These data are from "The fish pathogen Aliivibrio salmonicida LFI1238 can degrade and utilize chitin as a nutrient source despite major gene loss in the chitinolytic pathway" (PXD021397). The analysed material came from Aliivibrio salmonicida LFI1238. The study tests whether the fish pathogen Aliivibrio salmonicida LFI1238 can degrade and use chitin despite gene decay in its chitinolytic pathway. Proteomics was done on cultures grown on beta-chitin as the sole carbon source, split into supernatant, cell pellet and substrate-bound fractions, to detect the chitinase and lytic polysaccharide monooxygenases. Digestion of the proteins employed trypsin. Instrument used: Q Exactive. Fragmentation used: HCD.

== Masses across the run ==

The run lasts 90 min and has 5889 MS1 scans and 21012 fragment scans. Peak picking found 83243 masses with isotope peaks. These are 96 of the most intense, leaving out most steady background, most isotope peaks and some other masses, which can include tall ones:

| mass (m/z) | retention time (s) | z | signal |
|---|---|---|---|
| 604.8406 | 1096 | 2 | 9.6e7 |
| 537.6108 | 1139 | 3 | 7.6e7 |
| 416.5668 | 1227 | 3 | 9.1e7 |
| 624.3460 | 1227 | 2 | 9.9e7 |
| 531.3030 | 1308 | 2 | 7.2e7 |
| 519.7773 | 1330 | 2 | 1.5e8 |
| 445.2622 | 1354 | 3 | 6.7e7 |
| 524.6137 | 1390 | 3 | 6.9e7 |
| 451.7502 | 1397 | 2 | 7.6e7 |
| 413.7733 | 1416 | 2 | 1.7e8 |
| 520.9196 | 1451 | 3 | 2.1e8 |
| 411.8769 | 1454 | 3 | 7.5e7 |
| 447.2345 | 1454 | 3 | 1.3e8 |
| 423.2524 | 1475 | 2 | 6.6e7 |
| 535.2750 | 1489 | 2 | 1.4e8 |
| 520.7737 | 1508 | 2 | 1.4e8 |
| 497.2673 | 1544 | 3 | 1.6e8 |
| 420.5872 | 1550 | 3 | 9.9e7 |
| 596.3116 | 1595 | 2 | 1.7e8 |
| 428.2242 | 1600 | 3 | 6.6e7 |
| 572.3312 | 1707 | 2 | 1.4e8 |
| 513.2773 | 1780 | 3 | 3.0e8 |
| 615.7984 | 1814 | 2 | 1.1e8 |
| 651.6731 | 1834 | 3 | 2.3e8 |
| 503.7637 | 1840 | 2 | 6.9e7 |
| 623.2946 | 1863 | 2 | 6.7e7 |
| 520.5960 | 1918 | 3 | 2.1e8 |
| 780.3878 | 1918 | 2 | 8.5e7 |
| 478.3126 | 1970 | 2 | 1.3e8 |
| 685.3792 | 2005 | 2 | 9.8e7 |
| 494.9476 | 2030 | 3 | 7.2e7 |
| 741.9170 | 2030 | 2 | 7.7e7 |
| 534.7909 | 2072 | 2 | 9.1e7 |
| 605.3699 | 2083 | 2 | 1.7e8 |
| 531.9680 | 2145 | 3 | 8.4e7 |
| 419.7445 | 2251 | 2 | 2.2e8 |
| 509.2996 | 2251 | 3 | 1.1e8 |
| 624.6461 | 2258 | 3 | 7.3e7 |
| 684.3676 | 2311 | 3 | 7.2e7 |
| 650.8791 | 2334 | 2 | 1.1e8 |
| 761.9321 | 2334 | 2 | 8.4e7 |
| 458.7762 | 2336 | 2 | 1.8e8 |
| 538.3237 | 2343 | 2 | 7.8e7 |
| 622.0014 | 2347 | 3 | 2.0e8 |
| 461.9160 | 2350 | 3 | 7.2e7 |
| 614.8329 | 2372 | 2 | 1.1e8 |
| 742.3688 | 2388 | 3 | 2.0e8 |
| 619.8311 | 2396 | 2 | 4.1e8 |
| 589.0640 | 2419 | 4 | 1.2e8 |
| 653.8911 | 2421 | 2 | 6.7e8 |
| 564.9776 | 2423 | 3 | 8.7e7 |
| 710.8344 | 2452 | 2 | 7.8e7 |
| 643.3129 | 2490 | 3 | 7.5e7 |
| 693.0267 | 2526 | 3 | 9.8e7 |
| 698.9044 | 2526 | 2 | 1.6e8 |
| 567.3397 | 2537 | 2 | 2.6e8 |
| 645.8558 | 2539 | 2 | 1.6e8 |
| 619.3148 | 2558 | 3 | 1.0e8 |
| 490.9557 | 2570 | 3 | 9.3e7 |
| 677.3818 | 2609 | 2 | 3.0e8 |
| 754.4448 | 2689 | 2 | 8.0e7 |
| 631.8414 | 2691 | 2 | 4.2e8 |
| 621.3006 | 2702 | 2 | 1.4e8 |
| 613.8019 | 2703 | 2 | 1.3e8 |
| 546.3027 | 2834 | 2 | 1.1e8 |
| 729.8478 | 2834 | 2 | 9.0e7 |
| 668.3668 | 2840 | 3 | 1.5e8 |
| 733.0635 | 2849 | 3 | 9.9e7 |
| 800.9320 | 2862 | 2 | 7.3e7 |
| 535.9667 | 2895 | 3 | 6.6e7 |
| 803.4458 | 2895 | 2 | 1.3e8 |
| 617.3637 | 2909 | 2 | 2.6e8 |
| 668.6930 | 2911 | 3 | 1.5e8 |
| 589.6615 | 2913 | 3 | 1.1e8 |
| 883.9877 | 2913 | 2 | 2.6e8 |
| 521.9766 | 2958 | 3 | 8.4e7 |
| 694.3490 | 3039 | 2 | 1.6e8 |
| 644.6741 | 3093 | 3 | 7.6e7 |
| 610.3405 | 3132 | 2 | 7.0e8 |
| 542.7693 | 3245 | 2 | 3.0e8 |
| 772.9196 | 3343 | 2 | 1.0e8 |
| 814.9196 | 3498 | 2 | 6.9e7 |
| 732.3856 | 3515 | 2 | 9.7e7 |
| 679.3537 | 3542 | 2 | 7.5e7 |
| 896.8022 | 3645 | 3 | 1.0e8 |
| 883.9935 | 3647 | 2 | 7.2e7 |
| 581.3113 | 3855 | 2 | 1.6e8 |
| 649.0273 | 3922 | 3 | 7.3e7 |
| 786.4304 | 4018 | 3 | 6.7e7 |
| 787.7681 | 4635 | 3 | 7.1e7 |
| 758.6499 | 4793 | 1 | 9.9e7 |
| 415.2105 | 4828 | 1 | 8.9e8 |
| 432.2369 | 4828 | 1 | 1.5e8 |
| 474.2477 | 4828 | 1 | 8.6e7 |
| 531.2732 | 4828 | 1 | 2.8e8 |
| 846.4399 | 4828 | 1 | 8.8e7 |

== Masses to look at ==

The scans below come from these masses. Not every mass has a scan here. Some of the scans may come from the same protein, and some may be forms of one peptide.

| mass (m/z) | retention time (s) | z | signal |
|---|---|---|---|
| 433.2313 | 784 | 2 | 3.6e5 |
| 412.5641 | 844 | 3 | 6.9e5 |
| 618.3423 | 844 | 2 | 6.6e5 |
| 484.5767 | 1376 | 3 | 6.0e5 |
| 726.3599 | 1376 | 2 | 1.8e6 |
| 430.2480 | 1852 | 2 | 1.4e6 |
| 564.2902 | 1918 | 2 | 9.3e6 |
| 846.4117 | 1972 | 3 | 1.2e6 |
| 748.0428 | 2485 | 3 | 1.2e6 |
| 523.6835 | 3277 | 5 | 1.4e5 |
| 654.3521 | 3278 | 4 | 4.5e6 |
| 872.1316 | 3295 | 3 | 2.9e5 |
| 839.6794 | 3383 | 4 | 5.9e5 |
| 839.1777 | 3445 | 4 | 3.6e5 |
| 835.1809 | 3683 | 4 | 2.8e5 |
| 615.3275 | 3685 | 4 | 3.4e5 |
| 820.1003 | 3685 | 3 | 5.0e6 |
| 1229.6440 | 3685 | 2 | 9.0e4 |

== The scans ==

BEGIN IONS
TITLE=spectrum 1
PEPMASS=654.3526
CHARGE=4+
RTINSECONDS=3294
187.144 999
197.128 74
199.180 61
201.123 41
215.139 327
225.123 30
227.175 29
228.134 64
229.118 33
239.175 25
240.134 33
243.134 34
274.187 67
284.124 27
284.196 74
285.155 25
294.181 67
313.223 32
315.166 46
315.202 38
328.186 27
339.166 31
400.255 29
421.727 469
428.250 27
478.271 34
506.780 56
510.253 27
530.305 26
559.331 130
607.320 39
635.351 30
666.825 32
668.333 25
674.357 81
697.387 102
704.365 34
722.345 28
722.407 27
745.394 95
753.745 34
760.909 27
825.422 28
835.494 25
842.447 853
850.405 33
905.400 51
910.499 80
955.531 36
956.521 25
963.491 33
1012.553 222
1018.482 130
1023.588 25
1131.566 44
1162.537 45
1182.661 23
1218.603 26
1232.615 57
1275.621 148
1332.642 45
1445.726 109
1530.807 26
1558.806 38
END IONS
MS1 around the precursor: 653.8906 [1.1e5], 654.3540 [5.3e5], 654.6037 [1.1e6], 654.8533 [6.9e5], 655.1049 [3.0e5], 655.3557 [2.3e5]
Proposed peptides:
#1 TIIDELRDFELSGIGLPADQQKR	99%
Protein: oligopeptidase A (prlC, B6EP81)
Explained peaks:
y(4)	559.331
y(5) +D	674.357
y(6) +A	745.394
y(7) +P	842.447
y(7)++	421.727
y(8) +L	955.531
y(8)++	478.271
y(9) +G	1012.553
y(9)++	506.780
y(11) +GI	1182.661
y(12)++ +S	635.351
b(2) +TI	215.139
b(10)	1232.615
y(7)-NH3	825.422
b(2)-H2O	197.128
a(2)	187.144
internal-II-CO	199.180
internal-LS	201.123
internal-EL-H2O	225.123
internal-II	227.175
internal-GIG	228.134
internal-ID	229.118
internal-EL	243.134
internal-PAD	284.124
internal-IGL	284.196
internal-SGIG	315.166
internal-PADQQK	668.333
Looks chimeric with: HGVLAEFGVEMIGATADAIDKAEDR, charge 4, m/z 654.57; its peaks: b(6) 607.320, y(12) 1275.621, y(13) 1332.642, y(14) 1445.726

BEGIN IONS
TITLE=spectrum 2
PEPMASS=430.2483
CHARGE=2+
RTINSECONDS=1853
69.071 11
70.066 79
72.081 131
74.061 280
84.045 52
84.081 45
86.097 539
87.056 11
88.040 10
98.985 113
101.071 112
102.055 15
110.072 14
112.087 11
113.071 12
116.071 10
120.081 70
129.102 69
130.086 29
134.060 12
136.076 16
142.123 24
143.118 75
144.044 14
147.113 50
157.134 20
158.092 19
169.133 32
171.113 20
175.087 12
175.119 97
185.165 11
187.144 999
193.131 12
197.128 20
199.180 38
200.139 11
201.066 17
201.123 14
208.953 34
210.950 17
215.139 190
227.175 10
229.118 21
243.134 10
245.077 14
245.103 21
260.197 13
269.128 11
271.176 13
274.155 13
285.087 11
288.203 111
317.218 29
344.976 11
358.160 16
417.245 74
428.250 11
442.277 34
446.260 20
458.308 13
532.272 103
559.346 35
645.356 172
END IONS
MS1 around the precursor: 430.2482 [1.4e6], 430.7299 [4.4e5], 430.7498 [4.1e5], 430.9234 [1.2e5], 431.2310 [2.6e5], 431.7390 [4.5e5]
Proposed peptides:
#1 TIIDELR	50%
#2 TLIDELR	50%
The I/L forms fit the peaks equally well.
Protein: oligopeptidase A (prlC, B6EP81)
Explained peaks for the leading candidate:
y(1) +R	175.119
y(2) +L	288.203
y(3) +E	417.245
y(4) +D	532.272
y(5) +I	645.356
b(2) +TI	215.139
y(1)-NH3	158.092
y(2)-NH3	271.176
b(2)-H2O	197.128
a(1)	74.061
a(2)	187.144
internal-II-CO	199.180
internal-ID-CO	201.123
internal-II	227.175
internal-ID	229.118
internal-EL	243.134
internal-DE	245.077
internal-IDE	358.160
E-H2O immonium	84.045
L/I immonium	86.097
D immonium	88.040
E immonium	102.055
R-NH3 immonium	112.087

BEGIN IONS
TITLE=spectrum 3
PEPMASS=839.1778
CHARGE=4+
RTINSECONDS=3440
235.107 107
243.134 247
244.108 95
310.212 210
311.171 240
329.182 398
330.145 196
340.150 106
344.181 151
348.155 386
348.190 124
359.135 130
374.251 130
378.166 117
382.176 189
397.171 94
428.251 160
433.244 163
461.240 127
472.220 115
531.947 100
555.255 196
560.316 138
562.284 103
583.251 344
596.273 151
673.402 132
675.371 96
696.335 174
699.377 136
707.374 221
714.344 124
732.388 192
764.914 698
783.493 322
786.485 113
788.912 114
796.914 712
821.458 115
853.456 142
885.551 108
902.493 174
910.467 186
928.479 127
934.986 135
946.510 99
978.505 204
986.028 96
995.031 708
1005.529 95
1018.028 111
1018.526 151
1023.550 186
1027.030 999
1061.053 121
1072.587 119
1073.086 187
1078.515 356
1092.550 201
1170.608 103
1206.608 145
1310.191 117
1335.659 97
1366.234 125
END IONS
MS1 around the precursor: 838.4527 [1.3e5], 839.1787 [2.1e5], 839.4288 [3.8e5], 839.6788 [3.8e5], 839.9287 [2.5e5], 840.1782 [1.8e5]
Proposed peptides:
#1 ELDGWLLTLEMPSYIPVM[Oxidation]TYSDNKPLRR	90%
Protein: oligopeptidase A (prlC, B6EP81)
Explained peaks:
y(6)	783.493
y(13)++	796.914
y(14)++ +I	853.456
y(15)++ +Y	934.986
y(16)++ +S	978.505
y(17)++ +P	1027.030
y(18)++ +M	1092.550
b(2) +EL	243.134
b(6)	714.344
b(8) +LT	928.479
b(10) +LE	1170.608
y(13)-CH4SO++	764.914
y(14)-CH4SO++	821.458
y(16)-CH4SO++	946.510
y(17)-CH4SO++	995.031
y(17)-H2O++	1018.028
y(17)-NH3++	1018.526
b(3)-H2O	340.150
b(4)-H2O	397.171
b(5)-H2O	583.251
b(6)-H2O	696.335
b(8)-H2O	910.467
b(9)-H2O	1023.550
internal-IPV	310.212
internal-PSY-H2O	330.145
internal-TLE	344.181
internal-PSY	348.155
internal-DGW	359.135
internal-PSYI	461.240
internal-LDGW	472.220

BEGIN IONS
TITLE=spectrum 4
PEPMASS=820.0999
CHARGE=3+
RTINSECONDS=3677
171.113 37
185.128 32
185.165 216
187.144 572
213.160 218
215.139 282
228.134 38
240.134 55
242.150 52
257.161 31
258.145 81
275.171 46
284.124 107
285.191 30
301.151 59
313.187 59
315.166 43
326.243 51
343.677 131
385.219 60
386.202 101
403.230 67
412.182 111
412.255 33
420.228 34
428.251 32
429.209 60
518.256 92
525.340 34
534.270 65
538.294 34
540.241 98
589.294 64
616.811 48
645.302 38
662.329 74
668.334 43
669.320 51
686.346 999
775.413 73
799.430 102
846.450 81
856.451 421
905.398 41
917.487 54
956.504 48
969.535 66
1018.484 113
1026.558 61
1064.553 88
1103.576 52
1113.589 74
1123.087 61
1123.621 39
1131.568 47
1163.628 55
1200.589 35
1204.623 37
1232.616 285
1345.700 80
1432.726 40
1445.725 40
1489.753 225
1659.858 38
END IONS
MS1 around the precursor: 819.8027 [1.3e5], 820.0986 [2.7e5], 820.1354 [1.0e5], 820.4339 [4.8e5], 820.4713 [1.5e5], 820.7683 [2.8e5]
Compared with scan 1, this peptide measures about 156.10 Da lighter. The peaks in common include scan 1's b(2) and b(10). Shifted by that mass, divided by the ion's charge: scan 1's y(4) to 403.230 (y(3) here), y(5) to 518.256 (y(4) here), y(6) to 589.294 (y(5) here), y(7) to 686.346 (y(6) here), y(7)++ to 343.677 (y(6)++ here).
Proposed peptides:
#1 TIIDELRDFELSGIGLPADQQK	99%
Protein: oligopeptidase A (prlC, B6EP81)
Explained peaks:
y(2) +QK	275.171
y(3) +Q	403.230
y(4) +D	518.256
y(5) +A	589.294
y(6) +P	686.346
y(6)++	343.677
y(7) +L	799.430
y(8) +G	856.451
y(9) +I	969.535
y(10) +G	1026.558
y(11) +S	1113.589
b(2) +TI	215.139
b(8)	956.504
b(9) +F	1103.576
b(10) +E	1232.616
b(10)++	616.811
b(11) +L	1345.700
b(12) +S	1432.726
b(13) +G	1489.753
b(15) +IG	1659.858
y(2)-H2O	257.161
y(2)-NH3	258.145
y(3)-H2O	385.219
y(3)-NH3	386.202
y(6)-H2O	668.334
y(6)-NH3	669.320
a(2)	187.144
a(10)	1204.623
internal-GI	171.113
internal-GIG	228.134
internal-PAD	284.124
internal-SGIG	315.166
internal-PADQ	412.182
internal-PADQQ	540.241

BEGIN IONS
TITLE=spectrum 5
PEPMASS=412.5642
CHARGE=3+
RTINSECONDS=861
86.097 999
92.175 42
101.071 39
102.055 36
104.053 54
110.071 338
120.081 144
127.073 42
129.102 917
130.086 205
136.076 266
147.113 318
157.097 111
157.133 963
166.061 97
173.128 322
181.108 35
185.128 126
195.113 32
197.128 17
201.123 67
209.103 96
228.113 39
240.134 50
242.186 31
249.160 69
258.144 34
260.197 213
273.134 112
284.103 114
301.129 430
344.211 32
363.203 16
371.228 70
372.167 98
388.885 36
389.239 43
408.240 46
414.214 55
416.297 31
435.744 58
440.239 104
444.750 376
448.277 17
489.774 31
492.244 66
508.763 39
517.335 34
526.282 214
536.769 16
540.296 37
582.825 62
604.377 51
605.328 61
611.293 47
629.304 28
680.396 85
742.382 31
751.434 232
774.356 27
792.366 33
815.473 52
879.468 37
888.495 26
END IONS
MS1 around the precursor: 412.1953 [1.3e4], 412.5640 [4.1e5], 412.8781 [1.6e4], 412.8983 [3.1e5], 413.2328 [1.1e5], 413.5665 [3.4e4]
Proposed peptides:
#1 ALYHAYKEIK	99%
Protein: oligopeptidase A (prlC, B6EP81)
Explained peaks:
y(1) +K	147.113
y(2) +I	260.197
y(3) +E	389.239
y(4) +K	517.335
y(5) +Y	680.396
y(6) +A	751.434
y(7) +H	888.495
y(7)++	444.750
y(8)++ +Y	526.282
y(9)++ +L	582.825
y(9)+++	388.885
b(2) +AL	185.128
y(1)-H2O	129.102
y(1)-NH3	130.086
y(2)-H2O	242.186
y(3)-H2O	371.228
y(7)-H2O++	435.744
a(2)	157.133
internal-HA-CO	181.108
internal-HA	209.103
internal-YH-CO	273.134
internal-YH	301.129
internal-AYK	363.203
internal-YHA	372.167
internal-LYH	414.214
internal-AYKE	492.244
L/I immonium	86.097
E immonium	102.055
H immonium	110.071
Y immonium	136.076
Looks chimeric with: GVTVGAM[Oxidation]TSLRK, charge 3, m/z 412.56; its peaks: b(2) 157.097, b(3) 258.144, y(3) 416.297, y(5) 604.377, y(8) 879.468

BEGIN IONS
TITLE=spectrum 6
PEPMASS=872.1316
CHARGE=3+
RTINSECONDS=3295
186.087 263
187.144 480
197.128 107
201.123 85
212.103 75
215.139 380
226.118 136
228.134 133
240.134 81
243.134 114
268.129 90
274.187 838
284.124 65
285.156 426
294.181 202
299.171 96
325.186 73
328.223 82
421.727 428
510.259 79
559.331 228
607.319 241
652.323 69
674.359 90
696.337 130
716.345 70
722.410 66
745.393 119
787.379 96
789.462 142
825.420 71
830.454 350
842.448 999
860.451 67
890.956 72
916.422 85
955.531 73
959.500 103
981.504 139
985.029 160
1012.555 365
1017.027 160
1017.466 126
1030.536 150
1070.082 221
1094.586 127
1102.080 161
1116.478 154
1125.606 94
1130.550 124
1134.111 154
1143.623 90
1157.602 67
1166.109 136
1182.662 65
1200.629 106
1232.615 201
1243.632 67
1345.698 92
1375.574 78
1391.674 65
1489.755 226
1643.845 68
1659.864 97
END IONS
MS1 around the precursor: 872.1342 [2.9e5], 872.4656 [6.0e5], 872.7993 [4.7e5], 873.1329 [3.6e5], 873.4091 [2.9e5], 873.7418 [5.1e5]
Same neutral mass as scan 1, at another charge and at about the same time. The peaks in common include that scan's y(4), y(5), y(6), y(7), y(7)++, y(8), y(9) and y(11).
Proposed peptides:
#1 TIIDELRDFELSGIGLPADQQKR	99%
Protein: oligopeptidase A (prlC, B6EP81)
Explained peaks:
y(4)	559.331
y(5) +D	674.359
y(6) +A	745.393
y(7) +P	842.448
y(7)++	421.727
y(8) +L	955.531
y(9) +G	1012.555
y(11) +GI	1182.662
y(21)++	1200.629
b(2) +TI	215.139
b(3) +I	328.223
b(10)	1232.615
b(11) +L	1345.698
b(13) +SG	1489.755
b(15) +IG	1659.864
y(7)-NH3	825.420
b(2)-H2O	197.128
a(2)	187.144
internal-GIG	228.134
internal-PAD	284.124

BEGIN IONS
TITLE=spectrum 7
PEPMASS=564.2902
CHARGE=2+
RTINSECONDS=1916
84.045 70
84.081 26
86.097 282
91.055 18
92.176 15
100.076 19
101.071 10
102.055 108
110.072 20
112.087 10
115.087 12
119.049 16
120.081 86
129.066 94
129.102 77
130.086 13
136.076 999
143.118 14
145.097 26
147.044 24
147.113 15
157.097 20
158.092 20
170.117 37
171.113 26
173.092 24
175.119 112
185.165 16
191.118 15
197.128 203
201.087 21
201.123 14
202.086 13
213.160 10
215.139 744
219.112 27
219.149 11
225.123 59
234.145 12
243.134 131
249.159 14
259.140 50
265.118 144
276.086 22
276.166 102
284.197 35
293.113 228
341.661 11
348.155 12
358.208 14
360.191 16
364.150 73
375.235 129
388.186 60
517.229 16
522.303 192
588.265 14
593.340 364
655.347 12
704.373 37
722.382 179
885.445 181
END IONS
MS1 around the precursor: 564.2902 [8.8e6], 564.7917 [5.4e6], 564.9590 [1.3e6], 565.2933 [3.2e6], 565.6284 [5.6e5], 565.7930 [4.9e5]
Proposed peptides:
#1 EIYEAFVTR	99%
Protein: oligopeptidase A (prlC, B6EP81)
Explained peaks:
y(1) +R	175.119
y(2) +T	276.166
y(3) +V	375.235
y(4) +F	522.303
y(5) +A	593.340
y(6) +E	722.382
y(7) +Y	885.445
b(2) +EI	243.134
y(1)-NH3	158.092
y(2)-NH3	259.140
y(3)-NH3	358.208
y(6)-H2O	704.373
b(2)-H2O	225.123
b(3)-H2O	388.186
b(4)-H2O	517.229
b(5)-H2O	588.265
a(1)	102.055
a(2)	215.139
internal-EA-CO	173.092
internal-AF-CO	191.118
internal-EA	201.087
internal-VT	201.123
internal-AF	219.112
internal-YE-CO	265.118
internal-YE	293.113
internal-EAF	348.155
internal-YEA	364.150
E-H2O immonium	84.045
L/I immonium	86.097
R-NH3 immonium	112.087
F immonium	120.081
Y immonium	136.076

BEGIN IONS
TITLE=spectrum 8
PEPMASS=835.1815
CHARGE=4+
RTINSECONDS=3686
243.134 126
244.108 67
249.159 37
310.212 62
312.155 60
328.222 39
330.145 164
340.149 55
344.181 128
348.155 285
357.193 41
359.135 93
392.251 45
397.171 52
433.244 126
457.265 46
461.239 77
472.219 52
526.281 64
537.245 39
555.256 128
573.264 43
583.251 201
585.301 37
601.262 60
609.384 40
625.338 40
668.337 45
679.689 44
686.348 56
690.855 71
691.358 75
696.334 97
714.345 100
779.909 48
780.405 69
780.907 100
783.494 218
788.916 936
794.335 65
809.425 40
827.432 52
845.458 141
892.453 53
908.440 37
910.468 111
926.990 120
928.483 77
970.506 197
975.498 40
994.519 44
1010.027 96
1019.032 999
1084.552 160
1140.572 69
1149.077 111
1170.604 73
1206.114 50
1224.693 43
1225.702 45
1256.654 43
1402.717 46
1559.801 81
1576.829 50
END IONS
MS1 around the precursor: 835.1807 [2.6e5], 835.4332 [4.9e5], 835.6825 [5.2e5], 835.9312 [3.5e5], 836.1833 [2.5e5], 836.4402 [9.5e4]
Against scan 3, this peptide measures about 15.99 Da lighter. Recurring here: scan 3's b(2), b(6), b(8), b(10) and y(6). Shifted by that mass, divided by the ion's charge: scan 3's y(13)++ to 788.916, y(14)++ to 845.458, y(15)++ to 926.990, y(16)++ to 970.506, y(17)++ to 1019.032.
Proposed peptides:
#1 ELDGWLLTLEMPSYIPVMTYSDNKPLRR	99%
Protein: oligopeptidase A (prlC, B6EP81)
Explained peaks:
y(6)	783.494
y(6)++	392.251
y(10)++	625.338
y(11)++ +M	690.855
y(13) +PV	1576.829
y(13)++	788.916
y(13)+++	526.281
y(14)++ +I	845.458
y(15)++ +Y	926.990
y(16)++ +S	970.506
y(17)++ +P	1019.032
y(17)+++	679.689
y(18)++ +M	1084.552
y(19)++ +E	1149.077
b(2) +EL	243.134
b(5) +DGW	601.262
b(6) +L	714.345
b(7) +L	827.432
b(8) +T	928.483
b(10) +LE	1170.604
y(13)-NH3	1559.801
y(13)-H2O++	779.909
y(13)-NH3++	780.405
y(17)-H2O++	1010.027
b(3)-H2O	340.149
b(4)-H2O	397.171
b(5)-H2O	583.251
b(6)-H2O	696.334
b(7)-H2O	809.425
b(8)-H2O	910.468
a(5)	573.264
a(6)	686.348
internal-GW	244.108
internal-IPV	310.212
internal-LLT	328.222
internal-PSY-H2O	330.145
internal-TLE	344.181
internal-PSY	348.155
internal-GWL	357.193
internal-DGW	359.135
internal-LTLE	457.265
internal-PSYI	461.239
internal-LDGW	472.219
y(11)++ M+1	691.358
y(13)-NH3++ M+1	780.907

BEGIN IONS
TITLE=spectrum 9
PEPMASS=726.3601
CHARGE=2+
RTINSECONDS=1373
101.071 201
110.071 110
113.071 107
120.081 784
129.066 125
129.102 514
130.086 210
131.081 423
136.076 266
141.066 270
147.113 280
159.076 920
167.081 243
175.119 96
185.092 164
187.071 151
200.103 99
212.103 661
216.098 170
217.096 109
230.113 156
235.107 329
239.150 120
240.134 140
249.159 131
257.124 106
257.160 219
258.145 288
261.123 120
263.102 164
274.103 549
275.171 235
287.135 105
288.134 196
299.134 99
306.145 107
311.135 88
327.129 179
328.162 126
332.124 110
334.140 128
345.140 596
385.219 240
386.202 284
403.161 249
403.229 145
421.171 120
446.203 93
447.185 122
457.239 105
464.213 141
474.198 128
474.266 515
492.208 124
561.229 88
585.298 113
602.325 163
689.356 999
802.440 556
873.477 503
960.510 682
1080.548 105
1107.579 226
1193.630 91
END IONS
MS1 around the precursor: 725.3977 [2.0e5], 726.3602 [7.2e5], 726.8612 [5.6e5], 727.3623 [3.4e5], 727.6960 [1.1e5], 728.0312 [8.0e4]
Proposed peptides:
#1 ASADFSALSQAQQK	99%
Protein: oligopeptidase A (prlC, B6EP81)
Explained peaks:
y(1) +K	147.113
y(2) +Q	275.171
y(3) +Q	403.229
y(4) +A	474.266
y(5) +Q	602.325
y(6) +S	689.356
y(7) +L	802.440
y(8) +A	873.477
y(9) +S	960.510
y(10) +F	1107.579
b(2) +AS	159.076
b(3) +A	230.113
b(4) +D	345.140
b(5) +F	492.208
y(1)-H2O	129.102
y(1)-NH3	130.086
y(2)-H2O	257.160
y(2)-NH3	258.145
y(3)-H2O	385.219
y(3)-NH3	386.202
y(4)-NH3	457.239
y(5)-NH3	585.298
b(2)-H2O	141.066
b(3)-H2O	212.103
b(4)-H2O	327.129
b(5)-H2O	474.198
b(6)-H2O	561.229
a(2)	131.081
a(5)	464.213
internal-AD	187.071
internal-QA	200.103
internal-SQ	216.098
internal-FS-H2O	217.096
internal-FS	235.107
internal-QQ	257.124
internal-DF	263.102
internal-SAD	274.103
internal-SQA	287.135
internal-FSA-H2O	288.134
internal-FSA	306.145
internal-QAQ	328.162
internal-ADF	334.140
internal-SADF	421.171
Q immonium	101.071
F immonium	120.081

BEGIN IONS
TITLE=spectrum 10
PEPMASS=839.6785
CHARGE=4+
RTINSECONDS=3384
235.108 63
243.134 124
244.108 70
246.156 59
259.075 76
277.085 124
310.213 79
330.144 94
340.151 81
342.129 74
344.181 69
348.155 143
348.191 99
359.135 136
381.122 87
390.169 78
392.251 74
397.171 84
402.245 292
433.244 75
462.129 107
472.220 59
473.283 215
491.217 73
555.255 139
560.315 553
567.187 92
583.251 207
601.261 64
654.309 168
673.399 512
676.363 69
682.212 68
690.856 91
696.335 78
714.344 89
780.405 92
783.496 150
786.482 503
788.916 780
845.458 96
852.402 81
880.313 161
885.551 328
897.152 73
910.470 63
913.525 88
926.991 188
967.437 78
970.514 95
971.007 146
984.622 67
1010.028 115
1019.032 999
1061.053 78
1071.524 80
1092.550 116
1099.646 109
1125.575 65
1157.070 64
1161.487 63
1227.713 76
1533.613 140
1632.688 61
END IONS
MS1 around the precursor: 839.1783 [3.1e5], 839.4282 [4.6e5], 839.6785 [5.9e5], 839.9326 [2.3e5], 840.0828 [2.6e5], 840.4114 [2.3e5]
Proposed peptides:
#1 ELDGWLLTLEM[Oxidation]PSYIPVMTYSDNKPLRR via the M+2 peak	90%
Protein: oligopeptidase A (prlC, B6EP81)
Explained peaks:
y(6)	783.496
y(6)++	392.251
y(11)++	690.856
y(13)++ +PV	788.916
y(14)++ +I	845.458
y(15)++ +Y	926.991
y(16)++ +S	970.514
y(17)++ +P	1019.032
y(18)++ +M[Oxidation]	1092.550
y(19)++ +E	1157.070
b(2) +EL	243.134
b(5) +DGW	601.261
b(6) +L	714.344
y(13)-NH3++	780.405
y(17)-H2O++	1010.028
b(3)-H2O	340.151
b(4)-H2O	397.171
b(5)-H2O	583.251
b(6)-H2O	696.335
b(8)-H2O	910.470
internal-IPV	310.213
internal-PSY-H2O	330.144
internal-TLE	344.181
internal-PSY	348.155
internal-DGW	359.135
internal-LEM[Oxidation]	390.169
internal-LDGW	472.220
internal-TLEM[Oxidation]	491.217
y(16)++ M+1	971.007

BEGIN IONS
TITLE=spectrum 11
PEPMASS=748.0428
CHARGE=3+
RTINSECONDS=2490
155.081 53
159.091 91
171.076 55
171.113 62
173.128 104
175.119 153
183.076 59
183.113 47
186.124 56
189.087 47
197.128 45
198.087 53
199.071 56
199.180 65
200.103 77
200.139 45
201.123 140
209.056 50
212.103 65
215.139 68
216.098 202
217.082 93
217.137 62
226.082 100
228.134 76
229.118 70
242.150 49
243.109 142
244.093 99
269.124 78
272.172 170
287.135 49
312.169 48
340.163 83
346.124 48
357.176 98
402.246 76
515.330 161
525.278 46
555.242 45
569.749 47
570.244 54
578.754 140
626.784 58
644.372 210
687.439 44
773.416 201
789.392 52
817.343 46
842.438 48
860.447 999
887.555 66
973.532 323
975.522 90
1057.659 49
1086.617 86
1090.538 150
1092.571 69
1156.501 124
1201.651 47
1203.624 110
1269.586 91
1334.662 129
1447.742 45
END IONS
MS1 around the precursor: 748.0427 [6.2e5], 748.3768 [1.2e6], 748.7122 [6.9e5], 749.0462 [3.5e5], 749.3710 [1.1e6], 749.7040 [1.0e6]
Proposed peptides:
#1 GPNAGKWDNTDLISEELNLR	99%
Protein: oligopeptidase A (prlC, B6EP81)
Explained peaks:
y(1) +R	175.119
y(3) +NL	402.246
y(4) +L	515.330
y(5) +E	644.372
y(6) +E	773.416
y(7) +S	860.447
y(8) +I	973.532
y(9) +L	1086.617
y(10) +D	1201.651
b(2) +GP	155.081
b(3) +N	269.124
b(4) +A	340.163
b(6) +GK	525.278
b(11)	1156.501
b(11)++	578.754
b(12) +L	1269.586
y(7)-H2O	842.438
b(11)-H2O++	569.749
b(11)-NH3++	570.244
b(12)-NH3++	626.784
a(4)	312.169
internal-IS-CO	173.128
internal-IS-H2O	183.113
internal-GK	186.124
internal-TD-CO	189.087
internal-NT-H2O	198.087
internal-TD-H2O	199.071
internal-LN-CO	200.139
internal-IS	201.123
internal-PN	212.103
internal-NT	216.098
internal-TD	217.082
internal-LN	228.134
internal-DL	229.118
internal-NAG	243.109
internal-SEE	346.124
internal-ELN	357.176
W immonium	159.091

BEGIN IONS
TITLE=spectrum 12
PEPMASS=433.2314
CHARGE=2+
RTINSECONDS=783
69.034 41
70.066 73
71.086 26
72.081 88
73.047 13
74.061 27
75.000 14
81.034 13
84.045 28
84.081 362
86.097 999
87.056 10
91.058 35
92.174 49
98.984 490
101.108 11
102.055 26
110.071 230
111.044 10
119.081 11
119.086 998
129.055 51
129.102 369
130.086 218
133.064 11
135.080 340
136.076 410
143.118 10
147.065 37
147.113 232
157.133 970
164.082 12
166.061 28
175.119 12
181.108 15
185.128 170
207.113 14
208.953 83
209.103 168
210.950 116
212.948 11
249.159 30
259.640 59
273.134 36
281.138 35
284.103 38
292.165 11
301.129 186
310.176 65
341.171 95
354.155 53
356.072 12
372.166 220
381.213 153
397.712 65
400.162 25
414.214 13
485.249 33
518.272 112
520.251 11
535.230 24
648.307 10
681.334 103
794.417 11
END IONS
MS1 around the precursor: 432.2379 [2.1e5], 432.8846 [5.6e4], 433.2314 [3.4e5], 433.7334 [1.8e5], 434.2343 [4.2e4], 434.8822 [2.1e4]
Compared with scan 5, this peptide measures about 370.22 Da lighter. Recurring here: scan 5's b(2) and y(1). Shifted by that mass, divided by the ion's charge: that scan's y(5) to 310.176 (y(2) here), y(6) to 381.213 (y(3) here), y(7) to 518.272 (y(4) here), y(7)++ to 259.640 (y(4)++ here), y(8)++ to 341.171 (y(5)++ here).
Proposed peptides:
#1 ALYHAYK	99%
Protein: oligopeptidase A (prlC, B6EP81)
Explained peaks:
y(1) +K	147.113
y(2) +Y	310.176
y(3) +A	381.213
y(4) +H	518.272
y(4)++	259.640
y(5) +Y	681.334
y(5)++	341.171
y(6) +L	794.417
y(6)++	397.712
b(2) +AL	185.128
b(4) +YH	485.249
y(1)-H2O	129.102
y(1)-NH3	130.086
y(2)-H2O	292.165
a(2)	157.133
internal-HA-CO	181.108
internal-HA	209.103
internal-YH-CO	273.134
internal-YH	301.129
internal-YHA	372.166
internal-LYH	414.214
internal-YHAY	535.230
K-NH3 immonium	84.081
L/I immonium	86.097
K immonium	101.108
H immonium	110.071
Y immonium	136.076

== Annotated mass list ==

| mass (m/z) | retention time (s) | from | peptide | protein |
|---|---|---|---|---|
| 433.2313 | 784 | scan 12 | ALYHAYK | prlC |
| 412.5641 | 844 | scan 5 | ALYHAYKEIK | prlC |
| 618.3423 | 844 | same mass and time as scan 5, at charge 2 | ALYHAYKEIK | prlC |
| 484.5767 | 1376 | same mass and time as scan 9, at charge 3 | ASADFSALSQAQQK | prlC |
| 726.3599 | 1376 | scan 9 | ASADFSALSQAQQK | prlC |
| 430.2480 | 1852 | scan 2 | TIIDELR (I or L uncertain) | prlC |
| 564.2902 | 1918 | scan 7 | EIYEAFVTR | prlC |
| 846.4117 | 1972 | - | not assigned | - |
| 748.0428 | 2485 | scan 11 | GPNAGKWDNTDLISEELNLR | prlC |
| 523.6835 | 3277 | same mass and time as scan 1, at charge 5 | TIIDELRDFELSGIGLPADQQKR | prlC |
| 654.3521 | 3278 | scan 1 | TIIDELRDFELSGIGLPADQQKR | prlC |
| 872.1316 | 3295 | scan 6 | TIIDELRDFELSGIGLPADQQKR | prlC |
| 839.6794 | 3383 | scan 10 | ELDGWLLTLEM[Oxidation]PSYIPVMTYSDNKPLRR via the M+2 peak | prlC |
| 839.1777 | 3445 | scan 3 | ELDGWLLTLEMPSYIPVM[Oxidation]TYSDNKPLRR | prlC |
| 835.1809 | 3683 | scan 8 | ELDGWLLTLEMPSYIPVMTYSDNKPLRR | prlC |
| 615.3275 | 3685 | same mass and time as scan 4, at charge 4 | TIIDELRDFELSGIGLPADQQK | prlC |
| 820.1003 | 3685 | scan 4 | TIIDELRDFELSGIGLPADQQK | prlC |
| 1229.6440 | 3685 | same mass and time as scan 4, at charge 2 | TIIDELRDFELSGIGLPADQQK | prlC |

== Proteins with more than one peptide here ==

- Scans 1, 2, 3, 4, 5, 6, 7, 8, 9, 10, 11 and 12: 9 peptides of oligopeptidase A (prlC, B6EP81). These scans cover residues 105-151, 206-242 and 247-266 of its 680 residues.